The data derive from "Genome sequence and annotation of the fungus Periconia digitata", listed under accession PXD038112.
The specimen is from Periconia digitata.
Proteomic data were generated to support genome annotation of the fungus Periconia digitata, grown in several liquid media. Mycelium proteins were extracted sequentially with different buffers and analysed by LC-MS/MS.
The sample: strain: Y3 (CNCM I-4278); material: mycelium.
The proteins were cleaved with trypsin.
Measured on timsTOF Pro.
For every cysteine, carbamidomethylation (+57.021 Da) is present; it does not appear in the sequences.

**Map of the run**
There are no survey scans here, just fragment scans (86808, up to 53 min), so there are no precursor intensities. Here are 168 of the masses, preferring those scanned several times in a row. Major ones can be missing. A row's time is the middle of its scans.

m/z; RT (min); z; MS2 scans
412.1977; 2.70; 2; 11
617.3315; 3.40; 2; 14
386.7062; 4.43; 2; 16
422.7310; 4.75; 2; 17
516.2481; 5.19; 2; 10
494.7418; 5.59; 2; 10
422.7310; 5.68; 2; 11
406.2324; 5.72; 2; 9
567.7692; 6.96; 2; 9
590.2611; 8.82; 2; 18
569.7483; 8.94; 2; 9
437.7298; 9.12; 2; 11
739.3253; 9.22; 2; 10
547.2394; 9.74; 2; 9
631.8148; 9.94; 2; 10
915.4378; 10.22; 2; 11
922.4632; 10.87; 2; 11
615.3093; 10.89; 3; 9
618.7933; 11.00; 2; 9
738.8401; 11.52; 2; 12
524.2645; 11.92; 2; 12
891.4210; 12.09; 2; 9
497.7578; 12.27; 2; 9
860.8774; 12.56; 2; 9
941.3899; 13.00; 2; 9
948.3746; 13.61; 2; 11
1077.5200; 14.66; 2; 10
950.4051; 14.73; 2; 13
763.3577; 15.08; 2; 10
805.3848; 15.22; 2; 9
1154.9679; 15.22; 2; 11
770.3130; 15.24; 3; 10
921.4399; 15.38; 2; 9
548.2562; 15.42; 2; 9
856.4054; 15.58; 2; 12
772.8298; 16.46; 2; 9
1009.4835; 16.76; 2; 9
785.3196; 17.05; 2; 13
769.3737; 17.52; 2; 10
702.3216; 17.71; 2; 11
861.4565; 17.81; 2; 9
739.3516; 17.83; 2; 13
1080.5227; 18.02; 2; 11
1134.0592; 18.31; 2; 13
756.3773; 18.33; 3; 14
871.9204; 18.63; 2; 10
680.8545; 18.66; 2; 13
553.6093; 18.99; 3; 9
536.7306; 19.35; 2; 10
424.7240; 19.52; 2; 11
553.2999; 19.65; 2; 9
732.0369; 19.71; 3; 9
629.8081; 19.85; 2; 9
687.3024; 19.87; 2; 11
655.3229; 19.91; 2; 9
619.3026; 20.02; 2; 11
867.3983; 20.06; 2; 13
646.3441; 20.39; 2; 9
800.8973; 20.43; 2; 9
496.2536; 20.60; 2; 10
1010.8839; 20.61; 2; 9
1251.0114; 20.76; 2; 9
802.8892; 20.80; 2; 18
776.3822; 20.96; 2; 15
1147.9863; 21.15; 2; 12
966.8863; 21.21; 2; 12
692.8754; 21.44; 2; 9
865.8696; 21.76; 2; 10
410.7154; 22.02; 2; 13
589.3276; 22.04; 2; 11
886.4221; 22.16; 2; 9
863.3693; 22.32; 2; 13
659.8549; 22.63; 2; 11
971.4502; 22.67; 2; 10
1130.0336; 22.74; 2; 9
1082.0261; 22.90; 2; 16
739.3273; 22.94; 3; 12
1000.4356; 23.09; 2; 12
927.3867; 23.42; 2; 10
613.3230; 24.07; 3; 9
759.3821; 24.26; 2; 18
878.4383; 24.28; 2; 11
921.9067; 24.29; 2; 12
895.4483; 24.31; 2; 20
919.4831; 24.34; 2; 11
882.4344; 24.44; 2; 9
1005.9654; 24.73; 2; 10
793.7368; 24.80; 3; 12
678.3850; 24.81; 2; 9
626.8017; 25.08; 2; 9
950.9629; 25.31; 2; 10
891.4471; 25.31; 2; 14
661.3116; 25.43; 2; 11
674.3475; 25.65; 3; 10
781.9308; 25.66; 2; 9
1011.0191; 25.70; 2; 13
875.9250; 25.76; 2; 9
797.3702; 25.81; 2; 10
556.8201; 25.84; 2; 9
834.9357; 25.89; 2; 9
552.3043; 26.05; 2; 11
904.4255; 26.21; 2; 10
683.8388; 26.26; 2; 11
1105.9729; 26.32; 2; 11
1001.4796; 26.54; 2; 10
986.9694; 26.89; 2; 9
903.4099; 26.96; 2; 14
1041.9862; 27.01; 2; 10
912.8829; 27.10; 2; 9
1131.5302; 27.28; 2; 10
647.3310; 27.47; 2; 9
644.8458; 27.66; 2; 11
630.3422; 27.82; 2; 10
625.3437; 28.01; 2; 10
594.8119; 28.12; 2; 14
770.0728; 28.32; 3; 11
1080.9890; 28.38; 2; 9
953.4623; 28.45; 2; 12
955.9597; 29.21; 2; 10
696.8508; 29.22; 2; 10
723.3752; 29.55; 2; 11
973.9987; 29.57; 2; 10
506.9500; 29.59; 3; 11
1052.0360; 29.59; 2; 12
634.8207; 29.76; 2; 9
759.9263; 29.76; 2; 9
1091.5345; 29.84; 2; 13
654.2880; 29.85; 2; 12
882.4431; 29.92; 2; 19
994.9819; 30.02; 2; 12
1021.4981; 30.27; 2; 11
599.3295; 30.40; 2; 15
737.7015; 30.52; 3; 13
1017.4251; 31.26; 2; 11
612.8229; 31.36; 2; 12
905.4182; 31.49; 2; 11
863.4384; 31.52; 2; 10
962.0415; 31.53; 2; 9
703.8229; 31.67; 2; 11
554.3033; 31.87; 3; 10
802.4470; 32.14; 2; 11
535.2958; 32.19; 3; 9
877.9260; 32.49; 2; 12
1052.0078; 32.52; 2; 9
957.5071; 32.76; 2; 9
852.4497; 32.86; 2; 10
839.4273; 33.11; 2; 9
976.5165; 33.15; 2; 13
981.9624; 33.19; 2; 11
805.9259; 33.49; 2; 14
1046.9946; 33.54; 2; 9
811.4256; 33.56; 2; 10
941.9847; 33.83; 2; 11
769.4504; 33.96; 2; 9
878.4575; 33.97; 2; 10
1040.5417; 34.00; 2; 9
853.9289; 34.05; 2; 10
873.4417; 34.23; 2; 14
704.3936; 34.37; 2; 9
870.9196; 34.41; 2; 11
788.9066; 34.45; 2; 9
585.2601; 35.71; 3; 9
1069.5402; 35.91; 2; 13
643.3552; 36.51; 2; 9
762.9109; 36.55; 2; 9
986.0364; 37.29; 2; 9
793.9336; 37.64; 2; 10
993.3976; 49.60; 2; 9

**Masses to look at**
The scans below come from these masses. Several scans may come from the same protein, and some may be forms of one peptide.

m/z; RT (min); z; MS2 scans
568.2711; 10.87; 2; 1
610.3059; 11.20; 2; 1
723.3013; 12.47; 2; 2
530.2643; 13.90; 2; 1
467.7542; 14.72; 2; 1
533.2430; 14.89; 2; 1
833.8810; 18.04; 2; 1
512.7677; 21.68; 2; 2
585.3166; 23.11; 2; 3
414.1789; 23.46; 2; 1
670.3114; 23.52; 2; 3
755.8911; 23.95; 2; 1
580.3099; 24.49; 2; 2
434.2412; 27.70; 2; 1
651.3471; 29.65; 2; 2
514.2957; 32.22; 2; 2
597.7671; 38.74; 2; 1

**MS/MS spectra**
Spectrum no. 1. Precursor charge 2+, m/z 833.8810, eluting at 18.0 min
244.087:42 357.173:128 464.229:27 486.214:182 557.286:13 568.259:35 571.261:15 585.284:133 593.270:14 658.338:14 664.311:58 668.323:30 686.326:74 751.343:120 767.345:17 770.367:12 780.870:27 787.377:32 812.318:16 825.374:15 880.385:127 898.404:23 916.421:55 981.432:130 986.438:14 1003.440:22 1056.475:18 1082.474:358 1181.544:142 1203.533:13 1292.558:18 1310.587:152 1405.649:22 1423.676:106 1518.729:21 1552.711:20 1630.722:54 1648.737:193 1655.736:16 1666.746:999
Likeliest peptide: NELEVTTESAEESTK - 99%
Peak labels: 244.087 -> b2; 357.173 -> b3; 464.229 -> y4; 486.214 -> b4; 557.286 -> a5; 568.259 -> b5-17; 585.284 -> b5; 593.270 -> y5; 658.338 -> a6; 664.311 -> y6; 668.323 -> b6-18; 686.326 -> b6; 751.343 -> y7; 787.377 -> b7; 825.374 -> precursor-17^2; 880.385 -> y8; 898.404 -> b8-18; 916.421 -> b8; 981.432 -> y9; 986.438 -> b9-17; 1003.440 -> b9; 1056.475 -> b10-18; 1082.474 -> y10; 1181.544 -> y11; 1203.533 -> b11; 1292.558 -> y12-18; 1310.587 -> y12; 1405.649 -> y13-18; 1423.676 -> y13; 1552.711 -> y14; 1666.746 -> precursor

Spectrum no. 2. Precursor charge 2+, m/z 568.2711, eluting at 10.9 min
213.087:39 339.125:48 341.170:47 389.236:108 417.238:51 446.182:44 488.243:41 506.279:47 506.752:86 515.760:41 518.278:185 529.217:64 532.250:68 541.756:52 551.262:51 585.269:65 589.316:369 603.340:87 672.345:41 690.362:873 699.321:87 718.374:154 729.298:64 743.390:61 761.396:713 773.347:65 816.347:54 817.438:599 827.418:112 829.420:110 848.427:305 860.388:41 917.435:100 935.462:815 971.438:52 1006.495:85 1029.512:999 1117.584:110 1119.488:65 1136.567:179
Likeliest peptide: EASSATAELEK - 99%
Peak labels: 389.236 -> y3; 446.182 -> b5; 518.278 -> y4; 529.217 -> b6-18; 589.316 -> y5; 672.345 -> y6-18; 690.362 -> y6; 729.298 -> b8-18; 743.390 -> y7-18; 761.396 -> y7; 848.427 -> y8; 860.388 -> b9; 935.462 -> y9; 1006.495 -> y10

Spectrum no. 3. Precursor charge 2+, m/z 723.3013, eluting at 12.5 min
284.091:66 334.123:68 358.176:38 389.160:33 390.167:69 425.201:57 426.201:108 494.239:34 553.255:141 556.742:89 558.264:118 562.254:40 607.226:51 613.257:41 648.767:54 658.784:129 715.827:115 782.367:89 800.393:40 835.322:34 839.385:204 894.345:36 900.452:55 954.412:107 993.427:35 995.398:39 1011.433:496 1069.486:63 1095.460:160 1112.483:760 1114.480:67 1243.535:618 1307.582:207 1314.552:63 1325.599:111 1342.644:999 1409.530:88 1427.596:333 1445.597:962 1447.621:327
Likeliest peptide: no confident match

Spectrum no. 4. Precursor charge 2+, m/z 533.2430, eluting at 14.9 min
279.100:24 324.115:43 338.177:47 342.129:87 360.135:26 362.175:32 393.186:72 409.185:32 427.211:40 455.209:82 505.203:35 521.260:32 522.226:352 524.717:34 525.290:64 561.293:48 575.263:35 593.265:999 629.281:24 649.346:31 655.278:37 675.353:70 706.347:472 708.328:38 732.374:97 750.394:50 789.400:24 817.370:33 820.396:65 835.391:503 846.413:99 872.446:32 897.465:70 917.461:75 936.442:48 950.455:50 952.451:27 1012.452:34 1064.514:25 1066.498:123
Likeliest peptide: ETELAEMSR - 99%
Peak labels: 342.129 -> b3-18; 360.135 -> b3; 393.186 -> y3; 409.185 -> y7-18^2; 455.209 -> b4-18; 505.203 -> y4-17; 522.226 -> y4; 575.263 -> y5-18; 593.265 -> y5; 655.278 -> b6-18; 706.347 -> y6; 817.370 -> y7-18; 835.391 -> y7; 936.442 -> y8

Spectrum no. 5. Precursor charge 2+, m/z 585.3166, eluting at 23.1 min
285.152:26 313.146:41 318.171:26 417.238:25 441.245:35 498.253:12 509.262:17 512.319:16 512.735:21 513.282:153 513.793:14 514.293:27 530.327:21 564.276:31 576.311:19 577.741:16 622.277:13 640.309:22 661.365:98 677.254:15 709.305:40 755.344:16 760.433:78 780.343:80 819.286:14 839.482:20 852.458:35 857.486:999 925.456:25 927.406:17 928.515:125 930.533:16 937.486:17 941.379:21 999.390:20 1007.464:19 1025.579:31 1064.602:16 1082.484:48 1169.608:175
Likeliest peptide: SGPAPVMLVGNK - 99%
Peak labels: 285.152 -> a4; 313.146 -> b4; 318.171 -> y3; 417.238 -> y4; 509.262 -> b6; 513.282 -> y10^2; 530.327 -> y5; 576.311 -> precursor-18^2; 640.309 -> b7; 661.365 -> y6; 760.433 -> y7; 852.458 -> b9; 857.486 -> y8; 928.515 -> y9; 1025.579 -> y10

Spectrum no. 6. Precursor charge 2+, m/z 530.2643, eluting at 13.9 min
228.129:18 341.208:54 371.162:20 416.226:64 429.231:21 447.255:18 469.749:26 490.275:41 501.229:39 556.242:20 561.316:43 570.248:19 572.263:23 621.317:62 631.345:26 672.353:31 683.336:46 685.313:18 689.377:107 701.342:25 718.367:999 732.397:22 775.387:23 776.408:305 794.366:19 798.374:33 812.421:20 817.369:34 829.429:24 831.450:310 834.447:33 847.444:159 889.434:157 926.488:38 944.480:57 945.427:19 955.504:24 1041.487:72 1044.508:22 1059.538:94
Likeliest peptide: DPASQALETK - 99%
Peak labels: 561.316 -> y5; 570.248 -> b6; 672.353 -> y6-17; 683.336 -> b7; 689.377 -> y6; 776.408 -> y7; 794.366 -> b8-18; 829.429 -> y8-18; 847.444 -> y8; 926.488 -> y9-18

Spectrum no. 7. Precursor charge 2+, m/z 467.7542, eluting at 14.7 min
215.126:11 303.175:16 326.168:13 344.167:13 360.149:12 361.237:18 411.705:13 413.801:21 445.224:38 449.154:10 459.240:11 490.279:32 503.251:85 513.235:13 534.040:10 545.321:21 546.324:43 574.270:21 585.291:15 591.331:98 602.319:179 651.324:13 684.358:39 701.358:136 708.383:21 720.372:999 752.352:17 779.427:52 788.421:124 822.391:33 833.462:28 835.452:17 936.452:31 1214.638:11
Likeliest peptide: TIETELTK - 95%
Peak labels: 326.168 -> b3-18; 361.237 -> y3; 445.224 -> b4; 459.240 -> precursor-17^2; 490.279 -> y4; 574.270 -> b5; 591.331 -> y5; 720.372 -> y6; 833.462 -> y7

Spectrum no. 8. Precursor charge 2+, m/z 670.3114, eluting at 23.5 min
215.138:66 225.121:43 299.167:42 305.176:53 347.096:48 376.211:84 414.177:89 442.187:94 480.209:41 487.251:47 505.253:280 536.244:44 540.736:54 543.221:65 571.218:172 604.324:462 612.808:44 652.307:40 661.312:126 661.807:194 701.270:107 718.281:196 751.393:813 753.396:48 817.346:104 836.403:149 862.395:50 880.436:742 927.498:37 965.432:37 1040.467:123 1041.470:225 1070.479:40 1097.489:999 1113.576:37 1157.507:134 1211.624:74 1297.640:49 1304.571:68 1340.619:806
Likeliest peptide: ELGCEFVEASAK - 99%
Peak labels: 215.138 -> a2; 225.121 -> b2-18; 305.176 -> y3; 376.211 -> y4; 487.251 -> y5-18; 505.253 -> y5; 540.736 -> y10-17^2; 571.218 -> b5-18; 604.324 -> y6; 661.312 -> precursor-18^2; 661.807 -> precursor-17^2; 718.281 -> b6-18; 751.393 -> y7; 817.346 -> b7-18; 880.436 -> y8; 1040.467 -> y9; 1097.489 -> y10

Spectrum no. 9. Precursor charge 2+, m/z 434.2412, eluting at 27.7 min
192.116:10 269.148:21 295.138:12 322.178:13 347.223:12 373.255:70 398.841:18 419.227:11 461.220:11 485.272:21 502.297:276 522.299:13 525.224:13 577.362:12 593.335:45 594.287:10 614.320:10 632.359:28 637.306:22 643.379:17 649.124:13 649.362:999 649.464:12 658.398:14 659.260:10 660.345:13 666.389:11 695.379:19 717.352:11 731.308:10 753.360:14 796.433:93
Likeliest peptide: AFFEVVR - 90%
Peak labels: 373.255 -> y3; 485.272 -> y4-17; 502.297 -> y4; 594.287 -> b5; 649.362 -> y5; 796.433 -> y6

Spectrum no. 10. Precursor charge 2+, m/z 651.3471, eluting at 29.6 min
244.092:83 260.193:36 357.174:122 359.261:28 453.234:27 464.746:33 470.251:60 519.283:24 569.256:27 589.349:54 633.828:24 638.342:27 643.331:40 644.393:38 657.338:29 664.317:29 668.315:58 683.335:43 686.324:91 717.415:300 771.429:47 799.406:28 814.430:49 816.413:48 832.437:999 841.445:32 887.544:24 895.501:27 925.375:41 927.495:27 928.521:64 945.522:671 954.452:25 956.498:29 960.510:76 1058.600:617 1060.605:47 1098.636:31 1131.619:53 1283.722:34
Likeliest peptide: DQLLDQTEVLK - 99%
Peak labels: 244.092 -> b2; 260.193 -> y2; 357.174 -> b3; 359.261 -> y3; 453.234 -> b4-17; 464.746 -> y8-17^2; 470.251 -> b4; 589.349 -> y5; 717.415 -> y6; 814.430 -> y7-18; 832.437 -> y7; 927.495 -> y8-18; 945.522 -> y8; 1058.600 -> y9

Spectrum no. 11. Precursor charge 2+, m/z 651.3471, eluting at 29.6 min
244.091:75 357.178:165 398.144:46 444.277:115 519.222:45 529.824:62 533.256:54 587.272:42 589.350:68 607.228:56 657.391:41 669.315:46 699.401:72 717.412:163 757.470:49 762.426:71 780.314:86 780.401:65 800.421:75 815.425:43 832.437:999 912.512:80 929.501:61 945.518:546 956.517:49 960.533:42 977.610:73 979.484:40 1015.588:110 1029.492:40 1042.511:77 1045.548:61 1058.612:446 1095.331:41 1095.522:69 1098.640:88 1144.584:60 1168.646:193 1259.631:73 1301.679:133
The same precursor as scan 10 and at about the same time. Shared peaks include that scan's b2, b3, y5, y6, y7, y8 and y9.
Likeliest peptide: DQLLDQTEVLK - 99%
Peak labels: 244.091 -> b2; 357.178 -> b3; 589.350 -> y5; 699.401 -> y6-18; 717.412 -> y6; 815.425 -> y7-17; 832.437 -> y7; 945.518 -> y8; 1042.511 -> b9; 1058.612 -> y9; 1168.646 -> y10-18

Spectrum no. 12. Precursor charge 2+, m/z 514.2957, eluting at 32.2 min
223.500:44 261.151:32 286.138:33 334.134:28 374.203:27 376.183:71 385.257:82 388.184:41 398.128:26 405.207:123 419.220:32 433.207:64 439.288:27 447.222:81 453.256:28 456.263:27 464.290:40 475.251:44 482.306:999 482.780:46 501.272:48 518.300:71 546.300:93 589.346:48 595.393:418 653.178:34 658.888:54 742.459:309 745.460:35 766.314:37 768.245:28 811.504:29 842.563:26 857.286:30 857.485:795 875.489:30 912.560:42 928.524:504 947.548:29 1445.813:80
Likeliest peptide: VADFLPPLR - 99%
Peak labels: 286.138 -> b3; 376.183 -> internal-DFL; 385.257 -> y3; 433.207 -> b4; 447.222 -> internal-ADFL; 482.306 -> y4; 518.300 -> a5; 546.300 -> b5; 595.393 -> y5; 742.459 -> y6; 857.485 -> y7; 928.524 -> y8

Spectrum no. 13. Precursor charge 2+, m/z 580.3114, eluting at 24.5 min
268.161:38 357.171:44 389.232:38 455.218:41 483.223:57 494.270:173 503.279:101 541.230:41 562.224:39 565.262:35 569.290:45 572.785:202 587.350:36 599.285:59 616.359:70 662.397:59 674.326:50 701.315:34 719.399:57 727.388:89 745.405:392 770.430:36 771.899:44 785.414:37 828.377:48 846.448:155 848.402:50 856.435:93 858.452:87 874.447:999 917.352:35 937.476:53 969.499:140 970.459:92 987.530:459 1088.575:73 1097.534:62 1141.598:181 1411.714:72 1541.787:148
Likeliest peptide: ATIEELQLDK - 99%
Peak labels: 268.161 -> b3-18; 494.270 -> y8^2; 503.279 -> y4; 616.359 -> y5; 727.388 -> y6-18; 745.405 -> y6; 856.435 -> y7-18; 874.447 -> y7; 987.530 -> y8; 1088.575 -> y9

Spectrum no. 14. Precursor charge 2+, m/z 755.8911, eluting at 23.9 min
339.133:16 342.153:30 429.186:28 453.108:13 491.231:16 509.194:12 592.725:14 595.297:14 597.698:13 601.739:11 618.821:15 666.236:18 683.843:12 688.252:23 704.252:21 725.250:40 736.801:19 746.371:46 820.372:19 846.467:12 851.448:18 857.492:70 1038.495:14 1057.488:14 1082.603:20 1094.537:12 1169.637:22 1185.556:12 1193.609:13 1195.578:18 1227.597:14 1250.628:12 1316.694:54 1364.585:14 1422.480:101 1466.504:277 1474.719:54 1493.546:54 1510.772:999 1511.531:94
Likeliest peptide: GHFSGPAPVMLVGNK - 90%
Peak labels: 342.153 -> b3; 429.186 -> b4; 491.231 -> b10^2; 857.492 -> y8; 1082.603 -> y11; 1094.537 -> b11; 1169.637 -> y12; 1193.609 -> b12; 1250.628 -> b13; 1316.694 -> y13; 1510.772 -> precursor

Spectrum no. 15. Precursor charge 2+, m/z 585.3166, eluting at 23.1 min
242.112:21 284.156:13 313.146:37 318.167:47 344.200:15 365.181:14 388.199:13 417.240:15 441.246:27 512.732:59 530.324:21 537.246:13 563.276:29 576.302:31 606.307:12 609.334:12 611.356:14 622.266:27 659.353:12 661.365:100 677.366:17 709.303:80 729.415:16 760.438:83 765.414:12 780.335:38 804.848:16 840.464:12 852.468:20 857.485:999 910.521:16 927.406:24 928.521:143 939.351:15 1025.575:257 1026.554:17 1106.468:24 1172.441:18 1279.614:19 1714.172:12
Same precursor as scan 5 and at about the same time. Shared peaks include scan 5's b9, y4, y5, y6, y7, y8, y9 and y10.
Likeliest peptide: SGPAPVMLVGNK - 99%
Peak labels: 242.112 -> b3; 313.146 -> b4; 344.200 -> internal-VML; 417.240 -> y4; 441.246 -> internal-PVML; 530.324 -> y5; 576.302 -> precursor-18^2; 609.334 -> internal-PAPVML; 661.365 -> y6; 760.438 -> y7; 840.464 -> y8-17; 852.468 -> b9; 857.485 -> y8; 928.521 -> y9; 1025.575 -> y10

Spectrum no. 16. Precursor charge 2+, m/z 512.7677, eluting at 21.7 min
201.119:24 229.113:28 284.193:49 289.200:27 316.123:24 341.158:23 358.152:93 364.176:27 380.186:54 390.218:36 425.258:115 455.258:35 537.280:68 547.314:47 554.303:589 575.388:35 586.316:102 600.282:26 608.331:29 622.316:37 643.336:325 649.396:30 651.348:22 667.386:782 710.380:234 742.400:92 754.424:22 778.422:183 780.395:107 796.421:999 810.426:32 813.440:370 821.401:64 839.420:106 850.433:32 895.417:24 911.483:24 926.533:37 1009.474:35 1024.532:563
Likeliest peptide: DLEIEHLR - 99%
Peak labels: 201.119 -> a2; 229.113 -> b2; 358.152 -> b3; 425.258 -> y3; 455.258 -> y7^2; 537.280 -> y4-17; 554.303 -> y4; 600.282 -> b5; 667.386 -> y5; 778.422 -> y6-18; 796.421 -> y6; 850.433 -> b7; 1024.532 -> precursor
Another precursor seems to contribute: VLAVGPGGLDK [z=2] - 284.193 -> b3; 586.316 -> y6; 643.336 -> y7; 742.400 -> y8; 813.440 -> y9

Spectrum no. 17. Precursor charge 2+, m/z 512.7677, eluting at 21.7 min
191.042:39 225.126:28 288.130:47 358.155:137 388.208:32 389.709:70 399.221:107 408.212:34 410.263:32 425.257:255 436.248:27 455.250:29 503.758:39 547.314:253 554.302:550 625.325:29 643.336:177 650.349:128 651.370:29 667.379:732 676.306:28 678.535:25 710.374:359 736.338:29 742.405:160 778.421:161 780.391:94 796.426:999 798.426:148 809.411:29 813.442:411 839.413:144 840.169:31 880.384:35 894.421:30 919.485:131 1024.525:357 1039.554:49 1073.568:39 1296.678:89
Same precursor as scan 16 and at about the same time. Recurring here: scan 16's b3, y3, y4, y5, y6 and y7^2.
Likeliest peptide: DLEIEHLR - 98%
Peak labels: 358.155 -> b3; 389.709 -> y6-18^2; 425.257 -> y3; 455.250 -> y7^2; 503.758 -> precursor-18^2; 554.302 -> y4; 650.349 -> y5-17; 667.379 -> y5; 778.421 -> y6-18; 796.426 -> y6; 1024.525 -> precursor
Another precursor seems to contribute: VLAVGPGGLDK [z=2] - 643.336 -> y7; 651.370 -> b8; 742.405 -> y8; 813.442 -> y9

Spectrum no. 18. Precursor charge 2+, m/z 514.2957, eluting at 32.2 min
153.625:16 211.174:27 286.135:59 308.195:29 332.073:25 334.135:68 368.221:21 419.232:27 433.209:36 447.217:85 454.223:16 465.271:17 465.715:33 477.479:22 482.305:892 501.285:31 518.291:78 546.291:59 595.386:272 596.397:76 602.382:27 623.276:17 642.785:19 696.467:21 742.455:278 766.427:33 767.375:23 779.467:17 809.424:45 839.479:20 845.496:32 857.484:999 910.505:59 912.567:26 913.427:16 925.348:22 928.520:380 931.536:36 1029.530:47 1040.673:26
Same precursor as scan 12 and at about the same time. Recurring here: scan 12's b3, b4, b5, y4, y5, y6, y7 and y8.
Likeliest peptide: VADFLPPLR - 99%
Peak labels: 286.135 -> b3; 308.195 -> internal-LPP; 334.135 -> internal-ADF; 368.221 -> y3-17; 433.209 -> b4; 465.271 -> y4-17; 482.305 -> y4; 518.291 -> a5; 546.291 -> b5; 595.386 -> y5; 742.455 -> y6; 839.479 -> y7-18; 857.484 -> y7; 910.505 -> y8-18; 928.520 -> y8

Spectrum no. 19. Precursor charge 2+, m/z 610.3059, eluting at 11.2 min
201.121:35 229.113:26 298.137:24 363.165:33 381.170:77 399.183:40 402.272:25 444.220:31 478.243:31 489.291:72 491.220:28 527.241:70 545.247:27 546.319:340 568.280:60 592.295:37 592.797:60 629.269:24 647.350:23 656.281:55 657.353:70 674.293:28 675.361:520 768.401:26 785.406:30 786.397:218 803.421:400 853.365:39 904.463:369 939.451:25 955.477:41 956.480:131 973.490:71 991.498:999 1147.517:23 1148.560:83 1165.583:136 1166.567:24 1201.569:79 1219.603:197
Likeliest peptide: EVSTQEGSALAK - 99%
Peak labels: 201.121 -> a2; 229.113 -> b2; 298.137 -> b3-18; 399.183 -> b4-18; 402.272 -> y4; 444.220 -> y9-17^2; 527.241 -> b5-18; 545.247 -> b5; 546.319 -> y6; 656.281 -> b6-18; 657.353 -> y7-18; 674.293 -> b6; 675.361 -> y7; 785.406 -> y8-18; 786.397 -> y8-17; 803.421 -> y8; 904.463 -> y9; 973.490 -> y10-18; 991.498 -> y10; 1219.603 -> precursor

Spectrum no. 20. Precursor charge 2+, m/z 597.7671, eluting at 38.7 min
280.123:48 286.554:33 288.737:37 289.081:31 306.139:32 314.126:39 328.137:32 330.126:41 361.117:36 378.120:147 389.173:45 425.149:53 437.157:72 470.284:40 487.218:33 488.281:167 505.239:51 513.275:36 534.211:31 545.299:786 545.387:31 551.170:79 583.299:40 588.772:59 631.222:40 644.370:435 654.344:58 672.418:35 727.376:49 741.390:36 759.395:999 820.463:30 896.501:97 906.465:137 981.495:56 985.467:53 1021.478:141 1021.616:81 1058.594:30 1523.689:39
Likeliest peptide: (ac)-MDFDVGDVVR - 99%
Peak labels: 289.081 -> b2; 488.281 -> y4; 545.299 -> y5; 551.170 -> b4; 588.772 -> precursor-18^2; 644.370 -> y6; 741.390 -> y7-18; 759.395 -> y7; 906.465 -> y8; 1021.478 -> y9

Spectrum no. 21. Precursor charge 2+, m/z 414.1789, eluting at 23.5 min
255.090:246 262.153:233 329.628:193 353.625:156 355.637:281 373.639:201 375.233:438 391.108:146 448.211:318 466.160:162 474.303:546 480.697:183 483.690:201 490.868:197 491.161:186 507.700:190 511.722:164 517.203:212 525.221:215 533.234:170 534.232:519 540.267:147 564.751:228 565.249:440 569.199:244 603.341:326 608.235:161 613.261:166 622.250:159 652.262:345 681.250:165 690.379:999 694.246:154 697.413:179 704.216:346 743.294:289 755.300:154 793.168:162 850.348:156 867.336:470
Likeliest peptide: unidentified

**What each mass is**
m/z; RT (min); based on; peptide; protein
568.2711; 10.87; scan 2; EASSATAELEK; CAP-Gly domain-containing protein (A0A9W4XPQ8)
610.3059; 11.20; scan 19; EVSTQEGSALAK; Uncharacterized protein (A0A9W4UGP8)
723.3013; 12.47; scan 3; unassigned; -
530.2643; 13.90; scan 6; DPASQALETK; CAP-Gly domain-containing protein (A0A9W4XPQ8)
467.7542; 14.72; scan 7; TIETELTK; CAP-Gly domain-containing protein (A0A9W4XPQ8)
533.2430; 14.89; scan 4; ETELAEMSR; CAP-Gly domain-containing protein (A0A9W4XPQ8)
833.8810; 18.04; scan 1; NELEVTTESAEESTK; CAP-Gly domain-containing protein (A0A9W4XPQ8)
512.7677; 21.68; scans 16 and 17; DLEIEHLR; CAP-Gly domain-containing protein (A0A9W4XPQ8)
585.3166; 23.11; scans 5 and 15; SGPAPVMLVGNK; Uncharacterized protein (A0A9W4UGP8)
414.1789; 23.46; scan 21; unassigned; -
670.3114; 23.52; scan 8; ELGCEFVEASAK; Uncharacterized protein (A0A9W4UGP8)
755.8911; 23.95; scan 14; GHFSGPAPVMLVGNK; Uncharacterized protein (A0A9W4UGP8)
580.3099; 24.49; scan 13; ATIEELQLDK; CAP-Gly domain-containing protein (A0A9W4XPQ8)
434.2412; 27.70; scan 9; AFFEVVR; Uncharacterized protein (A0A9W4UGP8)
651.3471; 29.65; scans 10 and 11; DQLLDQTEVLK; CAP-Gly domain-containing protein (A0A9W4XPQ8)
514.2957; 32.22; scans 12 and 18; VADFLPPLR; CAP-Gly domain-containing protein (A0A9W4XPQ8)
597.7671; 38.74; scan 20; (ac)-MDFDVGDVVR; CAP-Gly domain-containing protein (A0A9W4XPQ8)

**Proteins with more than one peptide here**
- Scans 1, 2, 4, 6, 7, 10, 11, 12, 13, 16, 17, 18 and 20: 10 peptides of CAP-Gly domain-containing protein (PDIGIT_LOCUS1125, A0A9W4XPQ8). These scans cover residues 1-10, 269-278, 330-340, 364-384, 444-458, 544-552, 624-631, 1017-1024 and 1145-1153 of its 1244 residues.
- Scans 5, 8, 9, 14, 15 and 19: 5 peptides of Uncharacterized protein (PDIGIT_LOCUS8084, A0A9W4UGP8). These scans cover residues 470-484, 492-515 and 523-529 of its 569 residues.